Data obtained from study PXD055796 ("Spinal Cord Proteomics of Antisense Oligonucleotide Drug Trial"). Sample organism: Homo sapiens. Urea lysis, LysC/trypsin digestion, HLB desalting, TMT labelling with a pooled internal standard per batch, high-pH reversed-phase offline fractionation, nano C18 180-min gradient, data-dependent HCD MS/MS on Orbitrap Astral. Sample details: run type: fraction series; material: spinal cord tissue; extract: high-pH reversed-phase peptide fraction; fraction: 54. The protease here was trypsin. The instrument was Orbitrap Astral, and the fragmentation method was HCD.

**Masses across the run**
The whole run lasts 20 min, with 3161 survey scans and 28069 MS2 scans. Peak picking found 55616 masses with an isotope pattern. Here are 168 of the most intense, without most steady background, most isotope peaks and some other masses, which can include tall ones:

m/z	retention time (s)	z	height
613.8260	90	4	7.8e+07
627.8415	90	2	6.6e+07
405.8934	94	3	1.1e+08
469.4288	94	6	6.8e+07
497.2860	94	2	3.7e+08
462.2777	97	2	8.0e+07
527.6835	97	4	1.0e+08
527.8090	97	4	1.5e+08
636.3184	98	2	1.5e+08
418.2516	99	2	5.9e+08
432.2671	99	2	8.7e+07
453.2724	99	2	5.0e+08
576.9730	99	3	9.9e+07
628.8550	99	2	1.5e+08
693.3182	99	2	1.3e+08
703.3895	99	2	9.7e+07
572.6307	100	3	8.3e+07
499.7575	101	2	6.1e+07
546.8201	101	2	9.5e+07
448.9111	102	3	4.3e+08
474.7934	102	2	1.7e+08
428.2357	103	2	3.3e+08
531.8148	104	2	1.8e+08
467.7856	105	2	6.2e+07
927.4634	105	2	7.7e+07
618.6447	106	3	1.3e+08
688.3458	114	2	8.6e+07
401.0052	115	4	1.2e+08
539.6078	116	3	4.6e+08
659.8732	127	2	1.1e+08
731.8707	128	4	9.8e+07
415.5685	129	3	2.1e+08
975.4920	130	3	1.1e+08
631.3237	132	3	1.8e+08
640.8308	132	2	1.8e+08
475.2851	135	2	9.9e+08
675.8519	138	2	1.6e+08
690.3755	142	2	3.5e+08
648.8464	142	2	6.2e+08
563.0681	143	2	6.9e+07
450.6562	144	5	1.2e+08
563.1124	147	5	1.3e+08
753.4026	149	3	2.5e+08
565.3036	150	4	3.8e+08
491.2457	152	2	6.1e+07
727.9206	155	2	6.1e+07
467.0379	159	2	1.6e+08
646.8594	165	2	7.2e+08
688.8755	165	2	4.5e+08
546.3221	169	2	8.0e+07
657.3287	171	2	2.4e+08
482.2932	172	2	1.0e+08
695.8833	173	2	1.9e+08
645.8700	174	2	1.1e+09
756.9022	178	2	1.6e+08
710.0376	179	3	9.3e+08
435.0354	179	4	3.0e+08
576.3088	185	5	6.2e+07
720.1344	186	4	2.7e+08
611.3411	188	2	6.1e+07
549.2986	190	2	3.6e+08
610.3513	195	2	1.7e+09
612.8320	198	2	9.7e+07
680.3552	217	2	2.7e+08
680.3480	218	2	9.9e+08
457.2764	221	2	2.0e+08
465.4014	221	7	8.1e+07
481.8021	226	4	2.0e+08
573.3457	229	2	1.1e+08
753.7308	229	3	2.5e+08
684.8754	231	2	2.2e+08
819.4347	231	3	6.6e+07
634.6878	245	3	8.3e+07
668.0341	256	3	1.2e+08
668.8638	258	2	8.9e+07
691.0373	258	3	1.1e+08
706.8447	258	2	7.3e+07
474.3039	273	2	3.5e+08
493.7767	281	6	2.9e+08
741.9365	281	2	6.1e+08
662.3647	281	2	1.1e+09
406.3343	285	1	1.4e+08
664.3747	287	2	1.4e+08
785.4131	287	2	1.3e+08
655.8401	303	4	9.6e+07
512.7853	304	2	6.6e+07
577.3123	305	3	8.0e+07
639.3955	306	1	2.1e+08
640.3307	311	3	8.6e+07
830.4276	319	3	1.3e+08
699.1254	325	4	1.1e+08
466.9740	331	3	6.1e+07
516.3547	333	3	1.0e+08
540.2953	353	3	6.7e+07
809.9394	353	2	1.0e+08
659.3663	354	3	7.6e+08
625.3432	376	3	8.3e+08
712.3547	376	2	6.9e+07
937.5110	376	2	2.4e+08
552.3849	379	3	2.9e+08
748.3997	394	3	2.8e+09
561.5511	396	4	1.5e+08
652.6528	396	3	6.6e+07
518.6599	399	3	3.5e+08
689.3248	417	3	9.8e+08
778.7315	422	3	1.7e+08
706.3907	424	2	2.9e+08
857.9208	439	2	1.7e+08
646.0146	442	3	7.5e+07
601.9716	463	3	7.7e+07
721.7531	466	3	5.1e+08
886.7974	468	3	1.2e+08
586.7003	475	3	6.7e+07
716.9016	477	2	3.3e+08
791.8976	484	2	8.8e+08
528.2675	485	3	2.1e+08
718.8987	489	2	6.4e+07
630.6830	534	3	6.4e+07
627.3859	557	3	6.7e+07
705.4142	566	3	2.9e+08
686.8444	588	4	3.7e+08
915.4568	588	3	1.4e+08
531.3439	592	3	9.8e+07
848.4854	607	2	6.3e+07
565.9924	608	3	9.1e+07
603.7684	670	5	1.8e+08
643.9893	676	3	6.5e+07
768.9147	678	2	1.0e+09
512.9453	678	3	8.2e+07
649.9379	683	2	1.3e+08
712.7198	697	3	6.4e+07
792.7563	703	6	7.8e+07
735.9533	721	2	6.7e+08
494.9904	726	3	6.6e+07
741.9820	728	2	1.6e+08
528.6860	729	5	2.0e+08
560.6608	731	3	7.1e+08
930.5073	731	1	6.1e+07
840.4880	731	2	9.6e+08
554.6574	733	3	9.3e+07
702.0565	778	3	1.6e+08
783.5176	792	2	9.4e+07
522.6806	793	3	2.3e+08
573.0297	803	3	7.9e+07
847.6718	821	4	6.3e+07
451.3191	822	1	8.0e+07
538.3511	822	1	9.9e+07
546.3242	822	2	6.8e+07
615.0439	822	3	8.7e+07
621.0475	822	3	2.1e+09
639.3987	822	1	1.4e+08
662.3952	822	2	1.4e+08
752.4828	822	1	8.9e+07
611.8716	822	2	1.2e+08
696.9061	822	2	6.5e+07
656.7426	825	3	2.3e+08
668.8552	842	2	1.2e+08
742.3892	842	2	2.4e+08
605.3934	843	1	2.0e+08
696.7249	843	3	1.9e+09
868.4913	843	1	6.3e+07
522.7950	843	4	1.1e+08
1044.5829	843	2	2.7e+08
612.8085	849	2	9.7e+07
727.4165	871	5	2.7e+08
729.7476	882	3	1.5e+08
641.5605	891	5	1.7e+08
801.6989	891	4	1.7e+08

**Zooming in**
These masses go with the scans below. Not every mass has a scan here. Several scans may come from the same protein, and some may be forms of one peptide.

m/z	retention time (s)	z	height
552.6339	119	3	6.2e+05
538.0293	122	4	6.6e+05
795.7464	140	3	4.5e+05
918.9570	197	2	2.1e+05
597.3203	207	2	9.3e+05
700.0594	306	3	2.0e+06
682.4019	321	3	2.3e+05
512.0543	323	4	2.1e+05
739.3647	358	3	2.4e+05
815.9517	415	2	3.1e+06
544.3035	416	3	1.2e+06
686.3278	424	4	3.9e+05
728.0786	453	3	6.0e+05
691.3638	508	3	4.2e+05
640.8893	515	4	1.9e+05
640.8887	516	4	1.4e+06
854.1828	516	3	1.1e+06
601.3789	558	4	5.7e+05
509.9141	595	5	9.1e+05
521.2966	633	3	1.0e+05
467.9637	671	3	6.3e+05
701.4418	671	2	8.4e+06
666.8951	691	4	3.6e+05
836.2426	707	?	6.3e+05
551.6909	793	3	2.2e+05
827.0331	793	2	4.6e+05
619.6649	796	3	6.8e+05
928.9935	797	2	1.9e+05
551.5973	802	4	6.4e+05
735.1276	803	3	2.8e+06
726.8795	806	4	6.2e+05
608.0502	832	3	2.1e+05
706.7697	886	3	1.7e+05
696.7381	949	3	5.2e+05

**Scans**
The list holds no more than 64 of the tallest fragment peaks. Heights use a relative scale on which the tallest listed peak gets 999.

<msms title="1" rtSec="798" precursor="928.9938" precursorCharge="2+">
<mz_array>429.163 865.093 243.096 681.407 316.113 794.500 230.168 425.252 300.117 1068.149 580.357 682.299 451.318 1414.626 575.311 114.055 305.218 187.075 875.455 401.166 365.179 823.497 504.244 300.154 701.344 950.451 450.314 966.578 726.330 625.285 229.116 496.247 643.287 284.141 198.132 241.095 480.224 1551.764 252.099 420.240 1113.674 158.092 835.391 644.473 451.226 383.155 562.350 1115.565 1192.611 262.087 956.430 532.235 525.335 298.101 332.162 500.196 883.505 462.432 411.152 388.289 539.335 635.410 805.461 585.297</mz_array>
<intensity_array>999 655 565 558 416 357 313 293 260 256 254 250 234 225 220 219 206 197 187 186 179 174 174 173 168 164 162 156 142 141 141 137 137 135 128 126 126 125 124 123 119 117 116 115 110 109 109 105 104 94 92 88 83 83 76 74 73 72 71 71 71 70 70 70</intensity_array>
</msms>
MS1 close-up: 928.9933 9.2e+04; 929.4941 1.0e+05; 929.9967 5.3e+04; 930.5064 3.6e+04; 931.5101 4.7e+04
Peak labels:
* 451.32 = y1+ +K(tmtpro)
* 580.36 = y2+ +E
* 681.41 = y3+ +T
* 794.50 = y4+ +L
* 966.58 = y6+ +TA
* 114.06 = b1+ +(ac)-A
* 243.10 = b2+ +E
* 300.12 = b3+ +G
* 429.16 = b4+ +E
* 643.29 = b6+ +IT
* 562.35 = y2-H2O+
* 411.15 = b4-H2O+
* 625.29 = b6-H2O+
* 726.33 = b7-H2O+
* 401.17 = a4+
* 298.10 = int(EGE-H2O)
* 300.15 = int(GEI)
* 316.11 = int(EGE)
Candidate sequences:
- (ac)-AEGEITTFTALTEK(tmtpro) [secure, 99%]
Protein: Fibroblast growth factor 1 (FGF1, P05230)

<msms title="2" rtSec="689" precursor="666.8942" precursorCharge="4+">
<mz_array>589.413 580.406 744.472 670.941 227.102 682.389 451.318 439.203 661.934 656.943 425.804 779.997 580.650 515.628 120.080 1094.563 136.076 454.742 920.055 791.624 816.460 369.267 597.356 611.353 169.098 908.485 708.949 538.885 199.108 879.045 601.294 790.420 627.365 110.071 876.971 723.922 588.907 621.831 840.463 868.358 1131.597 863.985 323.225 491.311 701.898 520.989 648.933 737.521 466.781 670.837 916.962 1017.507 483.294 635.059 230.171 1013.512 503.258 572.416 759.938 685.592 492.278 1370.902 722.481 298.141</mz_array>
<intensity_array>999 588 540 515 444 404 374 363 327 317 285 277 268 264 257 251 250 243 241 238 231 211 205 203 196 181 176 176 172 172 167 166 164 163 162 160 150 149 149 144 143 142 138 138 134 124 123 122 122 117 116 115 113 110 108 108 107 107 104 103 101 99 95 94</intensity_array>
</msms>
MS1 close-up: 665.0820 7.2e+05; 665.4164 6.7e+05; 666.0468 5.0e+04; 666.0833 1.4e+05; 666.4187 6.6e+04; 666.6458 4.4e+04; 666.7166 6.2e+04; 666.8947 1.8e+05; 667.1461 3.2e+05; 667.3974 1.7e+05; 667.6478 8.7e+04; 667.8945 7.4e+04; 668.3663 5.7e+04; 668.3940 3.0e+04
Peak labels:
* 451.32 = y1+ +K(tmtpro)
* 611.35 = y2+ +C(cam)
* 682.39 = y3+ +A
* 908.49 = y5+ +PE
* 454.74 = y5++
* 737.52 = b1+ +(tmtpro)-K(tmtpro)
* 369.27 = b1++
* 425.80 = b2++ +I
* 538.89 = b4++ +IL
* 589.41 = b5++ +T
* 670.94 = b6++ +Y
* 744.47 = b7++ +F
* 780.00 = b8++ +A
* 879.05 = b10++ +PT
* 580.41 = b5-H2O++
* 661.93 = b6-H2O++
* 169.10 = int(AP)
* 199.11 = int(PT)
* 227.10 = int(PE)
* 298.14 = int(PEA)
* 120.08 = immonium F
* 136.08 = immonium Y
Candidate sequences:
- (tmtpro)-K(tmtpro)IILTYFAPTPEAC(cam)K(tmtpro) [secure, 99%]
Protein: FERM domain-containing protein 5 (FRMD5, Q7Z6J6)

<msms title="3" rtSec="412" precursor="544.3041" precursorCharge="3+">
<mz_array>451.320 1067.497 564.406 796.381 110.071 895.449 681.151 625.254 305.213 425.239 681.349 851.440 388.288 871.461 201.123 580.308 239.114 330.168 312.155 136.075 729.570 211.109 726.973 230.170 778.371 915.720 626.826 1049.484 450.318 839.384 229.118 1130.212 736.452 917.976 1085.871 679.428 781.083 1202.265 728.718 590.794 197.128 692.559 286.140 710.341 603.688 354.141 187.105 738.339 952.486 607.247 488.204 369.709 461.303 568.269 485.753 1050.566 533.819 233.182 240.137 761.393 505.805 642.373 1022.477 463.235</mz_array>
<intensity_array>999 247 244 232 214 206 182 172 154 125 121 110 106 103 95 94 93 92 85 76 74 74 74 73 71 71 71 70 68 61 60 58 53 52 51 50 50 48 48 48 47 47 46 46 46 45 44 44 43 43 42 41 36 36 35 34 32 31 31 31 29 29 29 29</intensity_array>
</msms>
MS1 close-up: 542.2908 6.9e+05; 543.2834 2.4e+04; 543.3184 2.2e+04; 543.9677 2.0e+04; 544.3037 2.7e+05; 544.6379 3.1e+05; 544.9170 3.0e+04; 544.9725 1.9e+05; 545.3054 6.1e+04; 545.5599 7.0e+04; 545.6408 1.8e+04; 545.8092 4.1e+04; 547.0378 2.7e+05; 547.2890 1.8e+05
Peak labels:
* 451.32 = y1+ +K(tmtpro)
* 564.41 = y2+ +I
* 679.43 = y3+ +D
* 736.45 = y4+ +G
* 229.12 = b2+ +(ac)-SV
* 330.17 = b3+ +T
* 580.31 = b5+ +LH
* 681.35 = b6+ +T
* 796.38 = b7+ +D
* 895.45 = b8+ +V
* 1067.50 = b10+ +GD
* 590.79 = b11++ +I
* 211.11 = b2-H2O+
* 312.16 = b3-H2O+
* 425.24 = b4-H2O+
* 778.37 = b7-H2O+
* 1049.48 = b10-H2O+
* 201.12 = a2+
* 239.11 = int(HT)
* 286.14 = int(GDI)
* 354.14 = int(HTD)
* 110.07 = immonium H
* 305.21 = whole tag
Candidate sequences:
- (ac)-SVTLHTDVGDIK(tmtpro) [secure, 99%]
Protein: Peptidyl-prolyl cis-trans isomerase-like 3 (PPIL3, Q9H2H8)

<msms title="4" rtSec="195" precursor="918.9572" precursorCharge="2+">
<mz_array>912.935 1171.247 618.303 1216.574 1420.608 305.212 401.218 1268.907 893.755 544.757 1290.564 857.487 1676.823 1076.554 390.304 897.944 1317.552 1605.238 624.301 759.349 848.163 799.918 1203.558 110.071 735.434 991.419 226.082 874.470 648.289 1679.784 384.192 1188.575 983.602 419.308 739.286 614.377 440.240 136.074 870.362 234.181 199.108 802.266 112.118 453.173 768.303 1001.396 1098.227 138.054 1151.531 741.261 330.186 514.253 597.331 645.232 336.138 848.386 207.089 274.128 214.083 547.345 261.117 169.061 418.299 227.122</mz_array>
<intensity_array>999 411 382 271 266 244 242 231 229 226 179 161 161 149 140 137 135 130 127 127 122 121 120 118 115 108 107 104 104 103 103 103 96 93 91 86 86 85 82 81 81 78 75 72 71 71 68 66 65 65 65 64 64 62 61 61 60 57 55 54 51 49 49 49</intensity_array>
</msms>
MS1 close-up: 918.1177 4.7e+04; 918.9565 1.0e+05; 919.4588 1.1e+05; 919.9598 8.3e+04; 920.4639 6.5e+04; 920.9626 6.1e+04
Peak labels:
* 401.22 = y3+ +PER
* 848.39 = y7+
* 1203.56 = y11+
* 1290.56 = y12+ +S
* 418.30 = b1+ +(tmtpro)-L
* 547.35 = b2+ +E
* 1076.55 = b8+
* 384.19 = y3-NH3+
* 390.30 = a1+
* 305.21 = whole tag
Candidate sequences:
- (tmtpro)-LESPNSGSC(cam)SLPER [probable, 90%]
Protein: Tectonin beta-propeller repeat-containing protein 2 (TECPR2, O15040)

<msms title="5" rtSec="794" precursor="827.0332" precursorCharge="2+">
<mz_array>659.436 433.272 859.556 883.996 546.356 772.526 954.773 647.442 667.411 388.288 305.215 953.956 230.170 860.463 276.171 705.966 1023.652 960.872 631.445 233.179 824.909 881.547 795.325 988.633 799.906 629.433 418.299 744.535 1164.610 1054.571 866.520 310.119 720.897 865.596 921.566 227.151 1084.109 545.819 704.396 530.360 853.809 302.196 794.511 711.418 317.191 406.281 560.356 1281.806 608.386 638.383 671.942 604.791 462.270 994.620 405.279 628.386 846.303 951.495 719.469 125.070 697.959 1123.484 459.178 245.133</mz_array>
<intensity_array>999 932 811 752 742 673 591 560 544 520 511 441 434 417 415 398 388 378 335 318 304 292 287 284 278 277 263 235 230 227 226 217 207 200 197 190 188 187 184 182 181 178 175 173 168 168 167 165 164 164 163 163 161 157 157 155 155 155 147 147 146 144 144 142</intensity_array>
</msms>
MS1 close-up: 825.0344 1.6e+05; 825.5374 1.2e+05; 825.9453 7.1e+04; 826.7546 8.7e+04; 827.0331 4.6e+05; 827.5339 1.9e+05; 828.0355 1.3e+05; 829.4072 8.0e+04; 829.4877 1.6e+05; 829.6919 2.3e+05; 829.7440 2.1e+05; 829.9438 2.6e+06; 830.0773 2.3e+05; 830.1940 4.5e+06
Peak labels:
* 647.44 = y3+ +K(tmtpro)PV
* 794.51 = y4+ +F
* 881.55 = y5+ +S
* 994.62 = y6+ +L
* 433.27 = b1+ +(tmtpro)-Q
* 546.36 = b2+ +L
* 659.44 = b3+ +L
* 772.53 = b4+ +L
* 859.56 = b5+ +S
* 629.43 = y3-H2O+
* 405.28 = a1+
* 631.45 = a3+
* 744.54 = a4+
* 667.41 = int(SFK(tmtpro))
* 305.22 = whole tag
Candidate sequences:
- (tmtpro)-QLLLSFK(tmtpro)PV [probable, 95%]
- (tmtpro)-QLLLSFPK(tmtpro)V [outside chance, 5%]
Protein: Eukaryotic translation initiation factor 4 gamma 2 (EIF4G2, P78344)

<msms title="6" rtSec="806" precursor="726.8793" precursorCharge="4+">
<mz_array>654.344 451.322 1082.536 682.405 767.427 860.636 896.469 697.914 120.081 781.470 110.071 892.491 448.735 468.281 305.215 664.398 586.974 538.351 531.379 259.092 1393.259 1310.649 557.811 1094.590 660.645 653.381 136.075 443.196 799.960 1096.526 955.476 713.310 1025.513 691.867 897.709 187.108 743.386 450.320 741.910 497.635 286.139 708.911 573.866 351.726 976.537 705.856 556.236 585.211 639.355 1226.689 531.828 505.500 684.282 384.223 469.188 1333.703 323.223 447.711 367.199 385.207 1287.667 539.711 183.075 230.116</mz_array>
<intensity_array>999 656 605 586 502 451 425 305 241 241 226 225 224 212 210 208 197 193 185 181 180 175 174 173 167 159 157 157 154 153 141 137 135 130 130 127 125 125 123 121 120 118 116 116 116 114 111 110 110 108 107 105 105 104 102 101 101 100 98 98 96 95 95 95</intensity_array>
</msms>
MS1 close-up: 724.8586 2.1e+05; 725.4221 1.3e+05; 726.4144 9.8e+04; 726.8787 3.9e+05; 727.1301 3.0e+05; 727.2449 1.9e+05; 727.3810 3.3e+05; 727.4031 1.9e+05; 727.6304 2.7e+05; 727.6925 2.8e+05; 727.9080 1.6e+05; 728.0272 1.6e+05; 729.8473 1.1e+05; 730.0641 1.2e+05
Peak labels:
* 451.32 = y1+ +K(tmtpro)
* 538.35 = y2+ +S
* 682.41 = y4+ +GS
* 781.47 = y5+ +V
* 691.87 = y11++
* 468.28 = b1+ +(tmtpro)-Y
* 654.34 = b3+ +GE
* 767.43 = b4+ +L
* 896.47 = b5+ +E
* 1025.51 = b6+ +E
* 1082.54 = b7+ +G
* 1310.65 = b9+ +ID
* 664.40 = y4-H2O+
* 259.09 = int(EE)
* 286.14 = int(GID)
* 384.22 = int(GNLV)
* 385.21 = int(GIDV)
* 136.08 = immonium Y
* 305.22 = whole tag
Candidate sequences:
- (tmtpro)-YGELEEGIDVLDSDGNLVGSSK(tmtpro) [secure, 99%]
Protein: Sideroflexin-5 (SFXN5, Q8TD22)

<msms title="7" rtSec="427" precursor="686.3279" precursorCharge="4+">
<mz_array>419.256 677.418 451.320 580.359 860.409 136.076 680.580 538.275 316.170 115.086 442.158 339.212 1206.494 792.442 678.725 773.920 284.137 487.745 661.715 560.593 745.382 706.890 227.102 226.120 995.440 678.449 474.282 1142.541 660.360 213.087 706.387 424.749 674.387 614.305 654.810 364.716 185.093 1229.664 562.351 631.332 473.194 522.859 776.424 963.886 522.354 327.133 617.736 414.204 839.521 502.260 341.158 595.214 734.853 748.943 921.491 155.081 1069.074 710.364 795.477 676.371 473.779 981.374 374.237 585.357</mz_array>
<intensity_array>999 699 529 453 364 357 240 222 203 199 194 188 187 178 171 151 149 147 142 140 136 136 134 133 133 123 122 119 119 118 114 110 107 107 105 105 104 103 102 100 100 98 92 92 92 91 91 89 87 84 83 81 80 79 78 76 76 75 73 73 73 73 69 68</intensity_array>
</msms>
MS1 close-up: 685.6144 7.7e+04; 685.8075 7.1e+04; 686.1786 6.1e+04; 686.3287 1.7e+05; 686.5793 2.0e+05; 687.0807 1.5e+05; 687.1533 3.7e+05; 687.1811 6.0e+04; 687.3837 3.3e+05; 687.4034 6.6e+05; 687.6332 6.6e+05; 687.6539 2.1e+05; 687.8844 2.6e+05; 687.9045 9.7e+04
Peak labels:
* 451.32 = y1+ +K(tmtpro)
* 580.36 = y2+ +E
* 677.42 = y3+ +P
* 339.21 = y3++
* 792.44 = y4+ +D
* 419.26 = b1+ +(tmtpro)-N
* 631.33 = b3+ +PD
* 745.38 = b4+ +N
* 860.41 = b5+ +D
* 1142.54 = b8+ +PQG
* 562.35 = y2-H2O+
* 614.31 = b3-NH3+
* 155.08 = int(GP)
* 185.09 = int(PD-CO)
* 213.09 = int(PD)
* 226.12 = int(PQ)
* 227.10 = int(PE)
* 284.14 = int(PW)
* 341.16 = int(GPW)
* 442.16 = int(PDND)
* 136.08 = immonium Y
Candidate sequences:
- (tmtpro)-NPDNDPQGPWC(cam)YTTDPEK(tmtpro) [secure, 99%]
Protein: Plasminogen (PLG, P00747)

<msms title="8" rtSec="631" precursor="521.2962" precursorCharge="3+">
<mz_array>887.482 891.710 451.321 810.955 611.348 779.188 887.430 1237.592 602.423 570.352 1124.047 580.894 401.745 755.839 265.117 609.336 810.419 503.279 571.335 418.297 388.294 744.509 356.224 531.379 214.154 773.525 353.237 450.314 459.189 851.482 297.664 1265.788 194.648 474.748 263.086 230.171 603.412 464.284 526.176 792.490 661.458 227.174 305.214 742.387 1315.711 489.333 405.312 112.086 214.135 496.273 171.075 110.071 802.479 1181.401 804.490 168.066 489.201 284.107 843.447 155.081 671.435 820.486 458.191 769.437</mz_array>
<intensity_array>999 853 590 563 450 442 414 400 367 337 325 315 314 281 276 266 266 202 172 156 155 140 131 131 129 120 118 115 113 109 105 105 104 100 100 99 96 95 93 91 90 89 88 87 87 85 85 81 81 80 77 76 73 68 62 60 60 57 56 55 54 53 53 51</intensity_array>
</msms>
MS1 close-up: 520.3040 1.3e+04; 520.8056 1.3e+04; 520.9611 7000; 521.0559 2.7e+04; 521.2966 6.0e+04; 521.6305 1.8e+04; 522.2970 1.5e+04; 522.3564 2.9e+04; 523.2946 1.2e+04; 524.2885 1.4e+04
Peak labels:
* 451.32 = y1+ +K(tmtpro)
* 611.35 = y2+ +C(cam)
* 742.39 = y3+ +M
* 418.30 = b1+ +(tmtpro)-L
* 531.38 = b2+ +L
* 602.42 = b3+ +A
* 820.49 = b5+ +SM
* 297.66 = y2-NH3++
* 671.44 = b4-H2O+
* 802.48 = b5-H2O+
* 792.49 = a5+
* 305.21 = whole tag
Candidate sequences:
- (tmtpro)-LLASMMC(cam)K(tmtpro) [secure, 99%]
Protein: Phosphoribosyl pyrophosphate synthase-associated protein 2 (PRPSAP2, O60256)

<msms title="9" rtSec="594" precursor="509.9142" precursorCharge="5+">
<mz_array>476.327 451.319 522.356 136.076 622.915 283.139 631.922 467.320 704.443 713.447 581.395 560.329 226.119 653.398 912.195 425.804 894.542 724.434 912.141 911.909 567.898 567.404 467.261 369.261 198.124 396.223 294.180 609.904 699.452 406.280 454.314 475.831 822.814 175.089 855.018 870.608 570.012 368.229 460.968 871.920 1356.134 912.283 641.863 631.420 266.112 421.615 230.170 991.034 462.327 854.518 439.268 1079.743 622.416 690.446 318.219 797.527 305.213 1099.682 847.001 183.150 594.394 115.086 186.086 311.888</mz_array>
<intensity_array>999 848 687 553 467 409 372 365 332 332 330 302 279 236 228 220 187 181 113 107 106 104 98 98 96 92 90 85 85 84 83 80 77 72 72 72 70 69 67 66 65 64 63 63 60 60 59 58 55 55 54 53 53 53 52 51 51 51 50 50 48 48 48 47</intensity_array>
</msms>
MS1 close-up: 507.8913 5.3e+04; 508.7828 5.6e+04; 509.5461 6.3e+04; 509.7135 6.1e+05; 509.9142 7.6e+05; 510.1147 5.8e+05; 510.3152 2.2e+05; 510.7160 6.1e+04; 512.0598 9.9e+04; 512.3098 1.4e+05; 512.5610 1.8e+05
Peak labels:
* 451.32 = y1+ +K(tmtpro)
* 522.36 = y2+ +A
* 653.40 = y3+ +M
* 724.43 = y4+ +A
* 894.54 = y6+ +GL
* 560.33 = y8++ +PQ
* 641.86 = y9++ +Y
* 369.26 = b1++ +(tmtpro)-K(tmtpro)
* 425.80 = b2++ +L
* 476.33 = b3++ +T
* 581.40 = b5++ +PI
* 631.92 = b6++ +T
* 713.45 = b7++ +Y
* 854.52 = b10++ +PQG
* 467.32 = b3-H2O++
* 622.92 = b6-H2O++
* 704.44 = b7-H2O++
* 186.09 = int(QG)
* 198.12 = int(PQ-CO)
* 226.12 = int(PQ)
* 283.14 = int(PQG)
* 396.22 = int(PQGL)
* 467.26 = int(PQGLA)
* 136.08 = immonium Y
* 305.21 = whole tag
* 855.02 = b10++ isotope
Candidate sequences:
- (tmtpro)-K(tmtpro)LTPITYPQGLAMAK(tmtpro) selected as M+1 [secure, 99%]
Protein: Ras-related C3 botulinum toxin substrate 1 (RAC1, P63000)

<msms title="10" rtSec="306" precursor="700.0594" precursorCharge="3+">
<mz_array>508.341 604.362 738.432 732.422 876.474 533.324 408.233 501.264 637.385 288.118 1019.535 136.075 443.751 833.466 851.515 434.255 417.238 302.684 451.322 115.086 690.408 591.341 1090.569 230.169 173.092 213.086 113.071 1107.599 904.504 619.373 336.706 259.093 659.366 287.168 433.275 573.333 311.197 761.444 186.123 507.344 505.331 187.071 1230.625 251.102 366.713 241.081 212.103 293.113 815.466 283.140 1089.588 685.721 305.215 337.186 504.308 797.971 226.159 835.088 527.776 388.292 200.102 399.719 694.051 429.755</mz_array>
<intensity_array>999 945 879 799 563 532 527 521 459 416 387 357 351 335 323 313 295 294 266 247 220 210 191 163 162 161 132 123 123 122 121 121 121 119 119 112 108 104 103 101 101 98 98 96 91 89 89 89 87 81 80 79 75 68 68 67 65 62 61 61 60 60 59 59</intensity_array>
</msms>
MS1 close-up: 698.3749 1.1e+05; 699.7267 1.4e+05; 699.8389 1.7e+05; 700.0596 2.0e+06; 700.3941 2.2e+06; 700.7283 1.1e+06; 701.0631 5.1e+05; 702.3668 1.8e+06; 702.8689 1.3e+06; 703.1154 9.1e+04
Peak labels:
* 451.32 = y1+ +K(tmtpro)
* 508.34 = y2+ +G
* 637.39 = y3+ +E
* 738.43 = y4+ +T
* 851.52 = y5+ +L
* 504.31 = y6++ +R
* 434.26 = b1+ +(tmtpro)-E
* 533.32 = b2+ +V
* 604.36 = b3+ +A
* 732.42 = b4+ +Q
* 833.47 = b5+ +T
* 904.50 = b6+ +A
* 1019.54 = b7+ +D
* 1090.57 = b8+ +A
* 619.37 = y3-H2O+
* 815.47 = b5-H2O+
* 505.33 = a2+
* 694.05 = precursor-NH3+++
* 173.09 = int(TA)
* 187.07 = int(AD)
* 200.10 = int(AQ)
* 288.12 = int(TAD)
* 305.22 = whole tag
Candidate sequences:
- (tmtpro)-EVAQTADARLTEGK(tmtpro) selected as M+1 [probable, 90%]
Protein: 1-phosphatidylinositol 4,5-bisphosphate phosphodiesterase gamma-1 (PLCG1, P19174)

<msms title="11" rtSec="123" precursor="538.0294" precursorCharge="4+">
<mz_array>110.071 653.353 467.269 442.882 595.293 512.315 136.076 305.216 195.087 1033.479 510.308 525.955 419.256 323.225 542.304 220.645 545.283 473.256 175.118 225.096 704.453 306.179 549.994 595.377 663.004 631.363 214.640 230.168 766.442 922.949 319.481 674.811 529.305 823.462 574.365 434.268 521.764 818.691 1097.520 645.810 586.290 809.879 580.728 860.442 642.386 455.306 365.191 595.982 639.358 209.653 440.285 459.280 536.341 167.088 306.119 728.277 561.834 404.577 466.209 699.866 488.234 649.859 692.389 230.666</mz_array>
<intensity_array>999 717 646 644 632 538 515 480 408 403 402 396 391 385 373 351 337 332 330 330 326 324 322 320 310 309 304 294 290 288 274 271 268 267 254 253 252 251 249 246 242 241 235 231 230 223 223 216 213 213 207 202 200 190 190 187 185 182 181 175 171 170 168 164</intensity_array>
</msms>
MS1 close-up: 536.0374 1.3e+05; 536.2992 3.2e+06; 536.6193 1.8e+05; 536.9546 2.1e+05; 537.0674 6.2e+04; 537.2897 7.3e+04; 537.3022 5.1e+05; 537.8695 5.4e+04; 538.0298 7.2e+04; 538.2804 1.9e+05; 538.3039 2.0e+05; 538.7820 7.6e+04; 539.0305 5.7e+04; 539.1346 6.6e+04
Peak labels:
* 175.12 = y1+ +R
* 214.64 = y3++ +RP
* 473.26 = y8++
* 595.29 = y10++ +ED
* 442.88 = y11+++ +H
* 653.35 = b3+ +(tmtpro)-YGQ
* 766.44 = b4+ +L
* 823.46 = b5+ +G
* 545.28 = b7++ +HE
* 639.36 = y5-NH3+
* 521.76 = y9-H2O++
* 586.29 = y10-H2O++
* 440.29 = a1+
* 110.07 = immonium H
* 136.08 = immonium Y
Candidate sequences:
- (tmtpro)-YGQLGHEDTTSLDRPR [secure, 99%]
Protein: RCC1 domain-containing protein 1 (RCCD1, A6NED2)

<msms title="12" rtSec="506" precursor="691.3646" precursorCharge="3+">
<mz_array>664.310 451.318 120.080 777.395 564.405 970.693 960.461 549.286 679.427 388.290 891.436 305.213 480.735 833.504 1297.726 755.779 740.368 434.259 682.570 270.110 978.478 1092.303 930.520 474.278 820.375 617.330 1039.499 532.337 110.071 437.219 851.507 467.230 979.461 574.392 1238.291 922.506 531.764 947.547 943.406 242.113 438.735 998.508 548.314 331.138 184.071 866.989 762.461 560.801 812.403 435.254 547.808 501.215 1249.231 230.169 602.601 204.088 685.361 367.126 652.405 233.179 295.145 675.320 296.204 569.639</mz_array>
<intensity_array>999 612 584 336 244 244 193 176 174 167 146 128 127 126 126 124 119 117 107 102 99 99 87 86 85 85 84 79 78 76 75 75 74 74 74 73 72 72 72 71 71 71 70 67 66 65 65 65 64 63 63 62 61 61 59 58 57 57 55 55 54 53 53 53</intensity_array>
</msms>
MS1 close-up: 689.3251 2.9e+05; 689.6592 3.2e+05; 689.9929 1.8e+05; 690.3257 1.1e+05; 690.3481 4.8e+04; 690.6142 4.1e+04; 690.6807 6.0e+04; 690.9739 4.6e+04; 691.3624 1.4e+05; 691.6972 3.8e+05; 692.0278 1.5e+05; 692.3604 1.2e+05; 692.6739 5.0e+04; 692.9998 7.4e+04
Peak labels:
* 451.32 = y1+ +K(tmtpro)
* 564.41 = y2+ +L
* 679.43 = y3+ +D
* 762.46 = y4+ +T(-h2o)
* 833.50 = y5+ +A
* 947.55 = y6+ +N
* 474.28 = y6++
* 547.81 = y7++ +F
* 434.26 = b1+ +(tmtpro)-E
* 549.29 = b2+ +D
* 664.31 = b3+ +D
* 777.40 = b4+ +L
* 891.44 = b5+ +N
* 978.48 = b6+ +S
* 930.52 = y6-NH3+
* 960.46 = b6-H2O+
* 685.36 = precursor-H2O+++
* 270.11 = int(AT(-h2o)D)
* 120.08 = immonium F
* 305.21 = whole tag
* 548.31 = y7++ isotope
Candidate sequences:
- (tmtpro)-EDDLNSFNAT(-h2o)DLK(tmtpro) [probable, 85%]
- other [outside chance, 15%]
Protein: Leukotriene A-4 hydrolase (LTA4H, P09960)

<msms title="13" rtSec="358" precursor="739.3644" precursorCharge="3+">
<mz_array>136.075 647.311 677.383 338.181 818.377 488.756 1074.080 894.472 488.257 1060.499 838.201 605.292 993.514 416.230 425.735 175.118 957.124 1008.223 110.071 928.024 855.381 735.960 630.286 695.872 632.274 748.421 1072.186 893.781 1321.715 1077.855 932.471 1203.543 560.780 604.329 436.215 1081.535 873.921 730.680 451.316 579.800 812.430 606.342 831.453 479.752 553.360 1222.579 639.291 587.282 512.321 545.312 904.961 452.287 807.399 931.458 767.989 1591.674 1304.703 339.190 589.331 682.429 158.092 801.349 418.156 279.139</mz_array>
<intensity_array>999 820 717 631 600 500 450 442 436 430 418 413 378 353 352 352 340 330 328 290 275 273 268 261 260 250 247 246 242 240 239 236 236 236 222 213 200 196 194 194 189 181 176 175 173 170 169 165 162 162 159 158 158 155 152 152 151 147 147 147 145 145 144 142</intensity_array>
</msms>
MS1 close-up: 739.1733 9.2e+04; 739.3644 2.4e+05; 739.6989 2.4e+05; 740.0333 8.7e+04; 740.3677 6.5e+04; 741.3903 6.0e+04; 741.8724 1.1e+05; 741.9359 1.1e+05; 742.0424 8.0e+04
Peak labels:
* 175.12 = y1+ +R
* 338.18 = y2+ +Y
* 647.31 = y5+ +PPD
* 818.38 = y7+ +GN
* 931.46 = y8+ +I
* 1060.50 = y9+ +E
* 606.34 = b3+ +(tmtpro)-VDS
* 677.38 = b4+ +A
* 748.42 = b5+ +A
* 993.51 = b8+ +TSG
* 158.09 = y1-NH3+
* 630.29 = y5-NH3+
* 801.35 = y7-NH3+
* 632.27 = y11-NH3++
* 831.45 = b6-H2O+
* 136.08 = immonium Y
Candidate sequences:
- (tmtpro)-VDSAATSGYEIGNPPDYR [secure, 99%]
Protein: Low molecular weight phosphotyrosine protein phosphatase (ACP1, P24666)

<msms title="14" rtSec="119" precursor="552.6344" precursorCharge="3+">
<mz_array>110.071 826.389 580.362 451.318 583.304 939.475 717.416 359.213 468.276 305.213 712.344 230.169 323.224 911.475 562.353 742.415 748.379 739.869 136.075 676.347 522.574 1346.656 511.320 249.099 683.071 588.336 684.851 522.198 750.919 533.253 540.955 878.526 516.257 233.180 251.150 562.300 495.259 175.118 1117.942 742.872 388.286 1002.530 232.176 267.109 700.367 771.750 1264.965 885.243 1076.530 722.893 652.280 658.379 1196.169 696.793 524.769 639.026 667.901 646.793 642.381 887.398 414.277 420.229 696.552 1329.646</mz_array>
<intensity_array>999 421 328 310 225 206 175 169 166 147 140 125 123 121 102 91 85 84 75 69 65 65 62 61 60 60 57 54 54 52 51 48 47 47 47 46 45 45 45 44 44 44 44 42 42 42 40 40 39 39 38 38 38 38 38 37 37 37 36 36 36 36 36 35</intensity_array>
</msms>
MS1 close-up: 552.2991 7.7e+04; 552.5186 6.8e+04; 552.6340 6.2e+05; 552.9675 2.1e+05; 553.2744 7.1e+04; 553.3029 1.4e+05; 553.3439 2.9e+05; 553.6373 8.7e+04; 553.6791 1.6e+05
Peak labels:
* 451.32 = y1+ +K(tmtpro)
* 580.36 = y2+ +E
* 717.42 = y3+ +H
* 359.21 = y3++
* 468.28 = b1+ +(tmtpro)-Y
* 583.30 = b2+ +D
* 712.34 = b3+ +E
* 826.39 = b4+ +N
* 939.48 = b5+ +L
* 1076.53 = b6+ +H
* 562.35 = y2-H2O+
* 911.48 = a5+
* 249.10 = int(HE-H2O)
* 251.15 = int(LH)
* 267.11 = int(HE)
* 110.07 = immonium H
* 136.08 = immonium Y
* 305.21 = whole tag
Candidate sequences:
- (tmtpro)-YDENLHEK(tmtpro) [secure, 99%]
Protein: Intermembrane lipid transfer protein VPS13D (VPS13D, Q5THJ4)

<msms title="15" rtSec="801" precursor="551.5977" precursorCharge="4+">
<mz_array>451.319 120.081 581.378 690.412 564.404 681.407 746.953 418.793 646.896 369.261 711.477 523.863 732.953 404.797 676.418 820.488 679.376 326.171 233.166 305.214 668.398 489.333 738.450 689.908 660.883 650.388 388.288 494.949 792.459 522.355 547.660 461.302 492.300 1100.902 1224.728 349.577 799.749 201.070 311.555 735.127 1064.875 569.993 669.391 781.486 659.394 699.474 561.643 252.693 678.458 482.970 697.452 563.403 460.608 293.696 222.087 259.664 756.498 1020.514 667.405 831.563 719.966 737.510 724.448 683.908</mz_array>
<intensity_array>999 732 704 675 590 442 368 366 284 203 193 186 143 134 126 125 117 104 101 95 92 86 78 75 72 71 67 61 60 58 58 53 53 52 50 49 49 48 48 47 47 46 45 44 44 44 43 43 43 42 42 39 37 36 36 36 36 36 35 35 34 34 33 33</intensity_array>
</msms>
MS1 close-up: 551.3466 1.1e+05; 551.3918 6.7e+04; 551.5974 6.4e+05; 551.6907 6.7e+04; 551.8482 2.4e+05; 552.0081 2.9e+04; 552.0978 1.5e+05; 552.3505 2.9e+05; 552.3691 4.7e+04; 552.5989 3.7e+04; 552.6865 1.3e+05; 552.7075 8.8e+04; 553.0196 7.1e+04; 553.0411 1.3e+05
Peak labels:
* 451.32 = y1+ +K(tmtpro)
* 564.40 = y2+ +L
* 711.48 = y3+ +F
* 737.51 = b1+ +(tmtpro)-K(tmtpro)
* 369.26 = b1++
* 418.79 = b2++ +V
* 523.86 = b4++ +PL
* 581.38 = b5++ +D
* 646.90 = b6++ +M
* 690.41 = b7++ +S
* 746.95 = b8++ +L
* 820.49 = b9++ +F
* 681.41 = b7-H2O++
* 735.13 = precursor+++
* 326.17 = int(PLD)
* 120.08 = immonium F
* 305.21 = whole tag
Candidate sequences:
- (tmtpro)-K(tmtpro)VPLDMSLFLK(tmtpro) [secure, 99%]
Protein: Unconventional myosin-Va (MYO5A, Q9Y4I1)

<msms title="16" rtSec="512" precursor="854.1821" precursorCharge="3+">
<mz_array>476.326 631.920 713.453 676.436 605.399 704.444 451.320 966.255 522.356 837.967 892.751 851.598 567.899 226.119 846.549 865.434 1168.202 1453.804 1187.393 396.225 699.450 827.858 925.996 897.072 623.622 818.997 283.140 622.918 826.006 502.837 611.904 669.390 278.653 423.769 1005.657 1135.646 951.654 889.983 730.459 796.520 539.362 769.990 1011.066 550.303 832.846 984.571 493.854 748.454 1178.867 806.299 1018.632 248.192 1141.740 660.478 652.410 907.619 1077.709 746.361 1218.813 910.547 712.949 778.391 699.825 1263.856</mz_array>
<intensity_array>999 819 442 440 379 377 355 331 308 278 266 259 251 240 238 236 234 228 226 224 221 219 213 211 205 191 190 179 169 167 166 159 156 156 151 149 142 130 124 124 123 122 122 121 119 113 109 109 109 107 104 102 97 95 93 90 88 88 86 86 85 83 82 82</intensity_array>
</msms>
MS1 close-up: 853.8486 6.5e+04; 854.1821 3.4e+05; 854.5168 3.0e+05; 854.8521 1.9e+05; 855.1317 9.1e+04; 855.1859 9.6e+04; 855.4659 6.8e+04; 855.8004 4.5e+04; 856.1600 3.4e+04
Peak labels:
* 451.32 = y1+ +K(tmtpro)
* 522.36 = y2+ +A
* 669.39 = y3+ +M(ox)
* 910.55 = y6+ +GLA
* 1135.65 = y8+ +PQ
* 951.65 = b3+ +(tmtpro)-K(tmtpro)LT
* 476.33 = b3++
* 631.92 = b6++ +PIT
* 713.45 = b7++ +Y
* 826.01 = b9++ +PQ
* 605.40 = y3-CH4SO+
* 676.44 = y4-CH4SO+
* 622.92 = b6-H2O++
* 704.44 = b7-H2O++
* 832.85 = precursor-CH4SO+++
* 283.14 = int(PQG)
* 396.23 = int(PQGL)
Candidate sequences:
- (tmtpro)-K(tmtpro)LTPITYPQGLAM(ox)AK(tmtpro) [secure, 99%]
Protein: Ras-related C3 botulinum toxin substrate 1 (RAC1, P63000)

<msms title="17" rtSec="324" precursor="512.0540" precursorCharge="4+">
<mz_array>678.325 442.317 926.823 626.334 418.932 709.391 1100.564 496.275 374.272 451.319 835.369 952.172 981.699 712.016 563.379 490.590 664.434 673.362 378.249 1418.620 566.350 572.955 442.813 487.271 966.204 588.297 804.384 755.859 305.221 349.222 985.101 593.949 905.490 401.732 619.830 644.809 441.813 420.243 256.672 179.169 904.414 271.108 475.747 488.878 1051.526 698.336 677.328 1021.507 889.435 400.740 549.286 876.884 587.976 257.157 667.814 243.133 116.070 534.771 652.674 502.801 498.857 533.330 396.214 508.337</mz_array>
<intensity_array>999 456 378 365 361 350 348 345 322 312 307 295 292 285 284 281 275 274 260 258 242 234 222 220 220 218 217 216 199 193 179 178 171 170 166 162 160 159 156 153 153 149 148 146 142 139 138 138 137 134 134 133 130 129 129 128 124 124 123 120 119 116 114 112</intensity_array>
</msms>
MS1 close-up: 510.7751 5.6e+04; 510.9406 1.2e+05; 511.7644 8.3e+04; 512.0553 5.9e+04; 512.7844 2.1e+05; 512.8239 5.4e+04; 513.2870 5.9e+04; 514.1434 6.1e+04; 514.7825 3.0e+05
Peak labels:
* 451.32 = y1+ +K(tmtpro)
* 442.32 = y2++ +K(tmtpro)
* 498.86 = y3++ +I
* 563.38 = y4++ +E
* 418.93 = y5+++ +E
* 420.24 = b1+ +(tmtpro)-D
* 549.29 = b2+ +E
* 678.33 = b3+ +E
Candidate sequences:
- (tmtpro)-DEELEEIK(tmtpro)K(tmtpro) [secure, 99%]
Protein: Calcineurin B homologous protein 1 (CHP1, Q99653)

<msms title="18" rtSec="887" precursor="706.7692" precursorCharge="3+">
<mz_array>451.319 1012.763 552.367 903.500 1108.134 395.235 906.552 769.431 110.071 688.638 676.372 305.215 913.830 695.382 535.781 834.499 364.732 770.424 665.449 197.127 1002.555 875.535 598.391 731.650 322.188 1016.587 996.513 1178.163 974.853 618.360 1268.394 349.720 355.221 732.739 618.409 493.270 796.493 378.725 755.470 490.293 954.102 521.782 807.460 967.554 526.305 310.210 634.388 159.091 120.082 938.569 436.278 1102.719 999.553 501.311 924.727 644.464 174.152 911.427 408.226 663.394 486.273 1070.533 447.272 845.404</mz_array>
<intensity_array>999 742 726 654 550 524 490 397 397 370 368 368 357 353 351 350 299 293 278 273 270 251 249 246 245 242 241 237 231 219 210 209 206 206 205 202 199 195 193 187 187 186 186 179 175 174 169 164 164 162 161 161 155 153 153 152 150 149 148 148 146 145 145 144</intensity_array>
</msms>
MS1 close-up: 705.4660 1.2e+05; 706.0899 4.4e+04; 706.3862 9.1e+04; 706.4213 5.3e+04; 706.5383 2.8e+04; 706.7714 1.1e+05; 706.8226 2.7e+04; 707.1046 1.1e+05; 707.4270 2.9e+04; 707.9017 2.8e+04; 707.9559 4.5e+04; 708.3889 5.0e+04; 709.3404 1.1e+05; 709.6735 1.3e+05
Peak labels:
* 451.32 = y1+ +K(tmtpro)
* 552.37 = y2+ +T
* 665.45 = y3+ +L
* 1102.72 = y7+
* 490.29 = b2+ +(tmtpro)-GQ
* 676.37 = b3+ +W
* 903.50 = b5+ +IN
* 1016.59 = b6+ +L
* 999.55 = b6-NH3+
* 310.21 = int(LPV)
* 159.09 = immonium W
* 305.22 = whole tag
Candidate sequences:
- (tmtpro)-GQWINLPVLQLTK(tmtpro) [secure, 99%]
Protein: Aladin (AAAS, Q9NRG9)

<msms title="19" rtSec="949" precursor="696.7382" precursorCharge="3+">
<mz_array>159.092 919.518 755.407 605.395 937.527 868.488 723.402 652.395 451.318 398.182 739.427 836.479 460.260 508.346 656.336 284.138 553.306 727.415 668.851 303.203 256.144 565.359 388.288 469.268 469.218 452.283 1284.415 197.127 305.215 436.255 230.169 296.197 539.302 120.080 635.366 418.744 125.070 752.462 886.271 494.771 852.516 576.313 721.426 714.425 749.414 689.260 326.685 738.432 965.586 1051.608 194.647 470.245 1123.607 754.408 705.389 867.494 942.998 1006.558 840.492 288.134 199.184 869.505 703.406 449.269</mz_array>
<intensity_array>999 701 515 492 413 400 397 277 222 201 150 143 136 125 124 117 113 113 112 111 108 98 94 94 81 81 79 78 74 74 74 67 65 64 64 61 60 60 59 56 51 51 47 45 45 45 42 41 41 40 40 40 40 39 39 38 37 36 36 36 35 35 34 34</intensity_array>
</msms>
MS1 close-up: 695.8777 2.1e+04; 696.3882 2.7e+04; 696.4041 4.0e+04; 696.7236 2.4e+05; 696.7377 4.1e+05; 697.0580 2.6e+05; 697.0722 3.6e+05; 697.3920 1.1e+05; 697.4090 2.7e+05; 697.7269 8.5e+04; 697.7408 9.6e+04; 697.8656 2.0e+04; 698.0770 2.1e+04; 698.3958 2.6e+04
Peak labels:
* 451.32 = y1+ +K(tmtpro)
* 565.36 = y2+ +N
* 652.40 = y3+ +S
* 739.43 = y4+ +S
* 852.52 = y5+ +L
* 965.59 = y6+ +I
* 452.28 = b1+ +(tmtpro)-F
* 723.40 = b4+ +EAA
* 836.48 = b5+ +L
* 937.53 = b6+ +T
* 1123.61 = b7+ +W
* 635.37 = y3-NH3+
* 721.43 = y4-H2O+
* 705.39 = b4-H2O+
* 919.52 = b6-H2O+
* 288.13 = int(TW)
* 120.08 = immonium F
* 159.09 = immonium W
* 305.22 = whole tag
Candidate sequences:
- (tmtpro)-FEAALTWILSSNK(tmtpro) [secure, 99%]
Protein: LEM domain-containing protein 2 (LEMD2, Q8NC56)
Another precursor seems to contribute: (tmtpro)-MYGVLPWNAFPGK(tmtpro) [z=3] - y3+ 605.40, b3+ 656.34, y4+ 752.46, b4+ 755.41, b5+ 868.49

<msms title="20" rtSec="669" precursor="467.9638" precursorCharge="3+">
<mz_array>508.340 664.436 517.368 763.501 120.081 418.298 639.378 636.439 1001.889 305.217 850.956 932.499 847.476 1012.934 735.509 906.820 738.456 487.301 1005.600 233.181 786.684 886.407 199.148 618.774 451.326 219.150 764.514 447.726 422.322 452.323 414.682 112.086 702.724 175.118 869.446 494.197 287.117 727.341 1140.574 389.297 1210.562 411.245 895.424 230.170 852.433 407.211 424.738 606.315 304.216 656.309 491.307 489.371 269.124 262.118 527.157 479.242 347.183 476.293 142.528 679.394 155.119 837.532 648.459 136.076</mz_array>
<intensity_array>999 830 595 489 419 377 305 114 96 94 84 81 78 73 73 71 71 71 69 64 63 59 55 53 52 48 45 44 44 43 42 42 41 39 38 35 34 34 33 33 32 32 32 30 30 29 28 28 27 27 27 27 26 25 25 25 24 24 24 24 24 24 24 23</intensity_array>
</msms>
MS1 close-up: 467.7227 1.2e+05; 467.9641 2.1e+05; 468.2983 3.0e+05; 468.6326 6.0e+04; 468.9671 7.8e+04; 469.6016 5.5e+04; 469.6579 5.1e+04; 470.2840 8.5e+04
Peak labels:
* 451.33 = y1+ +K(tmtpro)
* 508.34 = y2+ +G
* 639.38 = y3+ +M
* 738.46 = y4+ +V
* 418.30 = b1+ +(tmtpro)-L
* 517.37 = b2+ +V
* 664.44 = b3+ +F
* 763.50 = b4+ +V
* 491.31 = y2-NH3+
* 489.37 = a2+
* 636.44 = a3+
* 735.51 = a4+
* 120.08 = immonium F
* 305.22 = whole tag
Candidate sequences:
- (tmtpro)-LVFVMGK(tmtpro) [secure, 99%]
Protein: Profilin-2 (PFN2, P35080)

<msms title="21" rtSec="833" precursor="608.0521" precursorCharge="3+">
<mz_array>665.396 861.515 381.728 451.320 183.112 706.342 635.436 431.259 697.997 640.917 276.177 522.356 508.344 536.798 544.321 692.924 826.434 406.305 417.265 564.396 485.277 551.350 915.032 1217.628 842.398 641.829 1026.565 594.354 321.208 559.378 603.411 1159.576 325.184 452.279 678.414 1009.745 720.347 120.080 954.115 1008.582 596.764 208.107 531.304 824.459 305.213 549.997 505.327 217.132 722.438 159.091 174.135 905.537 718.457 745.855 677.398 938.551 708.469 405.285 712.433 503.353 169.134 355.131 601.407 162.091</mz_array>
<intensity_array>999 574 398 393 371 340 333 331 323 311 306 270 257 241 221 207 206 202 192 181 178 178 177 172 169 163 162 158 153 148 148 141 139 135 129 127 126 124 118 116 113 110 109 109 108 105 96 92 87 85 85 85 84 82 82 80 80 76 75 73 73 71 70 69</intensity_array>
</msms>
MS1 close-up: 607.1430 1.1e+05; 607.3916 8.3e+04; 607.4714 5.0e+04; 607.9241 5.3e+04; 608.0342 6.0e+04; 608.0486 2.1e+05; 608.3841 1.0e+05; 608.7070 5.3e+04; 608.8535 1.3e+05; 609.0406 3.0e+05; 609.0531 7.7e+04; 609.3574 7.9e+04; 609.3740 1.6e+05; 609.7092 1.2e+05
Peak labels:
* 451.32 = y1+ +K(tmtpro)
* 522.36 = y2+ +A
* 635.44 = y3+ +L
* 452.28 = b1+ +(tmtpro)-F
* 551.35 = b2+ +V
* 665.40 = b3+ +N
* 861.52 = b5+ +PV
* 505.33 = y2-NH3+
* 325.18 = int(PVQ)
* 120.08 = immonium F
* 305.21 = whole tag
Candidate sequences:
- (tmtpro)-FVNPVQVVLAK(tmtpro) [secure, 99%]
Protein: Intermembrane lipid transfer protein VPS13D (VPS13D, Q5THJ4)

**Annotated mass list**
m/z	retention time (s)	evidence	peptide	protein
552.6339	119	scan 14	(tmtpro)-YDENLHEK(tmtpro)	VPS13D
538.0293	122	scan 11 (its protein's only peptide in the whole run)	(tmtpro)-YGQLGHEDTTSLDRPR	RCCD1 (rests on one peptide)
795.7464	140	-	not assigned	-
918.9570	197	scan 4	(tmtpro)-LESPNSGSC(cam)SLPER	TECPR2
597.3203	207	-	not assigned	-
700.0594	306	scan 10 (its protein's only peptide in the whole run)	(tmtpro)-EVAQTADARLTEGK(tmtpro) selected as M+1	PLCG1 (rests on one peptide)
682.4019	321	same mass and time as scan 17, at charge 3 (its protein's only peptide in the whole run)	(tmtpro)-DEELEEIK(tmtpro)K(tmtpro)	CHP1 (rests on one peptide)
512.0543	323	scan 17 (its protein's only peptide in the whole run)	(tmtpro)-DEELEEIK(tmtpro)K(tmtpro)	CHP1 (rests on one peptide)
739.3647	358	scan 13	(tmtpro)-VDSAATSGYEIGNPPDYR	ACP1
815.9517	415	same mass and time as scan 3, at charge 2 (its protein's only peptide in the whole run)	(ac)-SVTLHTDVGDIK(tmtpro)	PPIL3 (rests on one peptide)
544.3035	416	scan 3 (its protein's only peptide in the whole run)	(ac)-SVTLHTDVGDIK(tmtpro)	PPIL3 (rests on one peptide)
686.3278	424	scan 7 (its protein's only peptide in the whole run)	(tmtpro)-NPDNDPQGPWC(cam)YTTDPEK(tmtpro)	PLG (rests on one peptide)
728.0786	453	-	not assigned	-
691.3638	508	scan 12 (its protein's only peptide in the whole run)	(tmtpro)-EDDLNSFNAT(-h2o)DLK(tmtpro)	LTA4H (rests on one peptide)
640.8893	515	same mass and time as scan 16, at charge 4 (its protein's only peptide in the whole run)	(tmtpro)-K(tmtpro)LTPITYPQGLAM(ox)AK(tmtpro)	RAC1 (rests on one peptide)
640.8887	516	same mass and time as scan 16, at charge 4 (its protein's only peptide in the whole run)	(tmtpro)-K(tmtpro)LTPITYPQGLAM(ox)AK(tmtpro)	RAC1 (rests on one peptide)
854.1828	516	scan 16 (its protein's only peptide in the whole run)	(tmtpro)-K(tmtpro)LTPITYPQGLAM(ox)AK(tmtpro)	RAC1 (rests on one peptide)
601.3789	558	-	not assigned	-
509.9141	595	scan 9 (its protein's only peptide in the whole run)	(tmtpro)-K(tmtpro)LTPITYPQGLAMAK(tmtpro) selected as M+1	RAC1 (rests on one peptide)
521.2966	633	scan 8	(tmtpro)-LLASMMC(cam)K(tmtpro)	PRPSAP2
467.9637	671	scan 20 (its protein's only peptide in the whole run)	(tmtpro)-LVFVMGK(tmtpro)	PFN2 (rests on one peptide)
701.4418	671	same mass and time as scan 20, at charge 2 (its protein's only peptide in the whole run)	(tmtpro)-LVFVMGK(tmtpro)	PFN2 (rests on one peptide)
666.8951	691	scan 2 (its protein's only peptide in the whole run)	(tmtpro)-K(tmtpro)IILTYFAPTPEAC(cam)K(tmtpro)	FRMD5 (rests on one peptide)
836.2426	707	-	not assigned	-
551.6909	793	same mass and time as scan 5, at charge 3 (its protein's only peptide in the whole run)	(tmtpro)-QLLLSFK(tmtpro)PV	EIF4G2 (rests on one peptide)
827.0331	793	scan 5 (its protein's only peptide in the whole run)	(tmtpro)-QLLLSFK(tmtpro)PV	EIF4G2 (rests on one peptide)
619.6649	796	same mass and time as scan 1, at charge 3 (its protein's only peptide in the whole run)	(ac)-AEGEITTFTALTEK(tmtpro)	FGF1 (rests on one peptide)
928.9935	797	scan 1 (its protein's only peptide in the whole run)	(ac)-AEGEITTFTALTEK(tmtpro)	FGF1 (rests on one peptide)
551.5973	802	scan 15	(tmtpro)-K(tmtpro)VPLDMSLFLK(tmtpro)	MYO5A
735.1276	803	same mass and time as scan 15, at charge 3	(tmtpro)-K(tmtpro)VPLDMSLFLK(tmtpro)	MYO5A
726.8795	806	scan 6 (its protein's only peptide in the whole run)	(tmtpro)-YGELEEGIDVLDSDGNLVGSSK(tmtpro)	SFXN5 (rests on one peptide)
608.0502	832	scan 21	(tmtpro)-FVNPVQVVLAK(tmtpro)	VPS13D
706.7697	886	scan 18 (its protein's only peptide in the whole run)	(tmtpro)-GQWINLPVLQLTK(tmtpro)	AAAS (rests on one peptide)
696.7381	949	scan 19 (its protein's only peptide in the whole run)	(tmtpro)-FEAALTWILSSNK(tmtpro)	LEMD2 (rests on one peptide)

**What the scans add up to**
- Scans 14 and 21: 2 peptides of Intermembrane lipid transfer protein VPS13D (VPS13D, Q5THJ4). These scans cover residues 1529-1539 and 3965-3972 of its 4388 residues.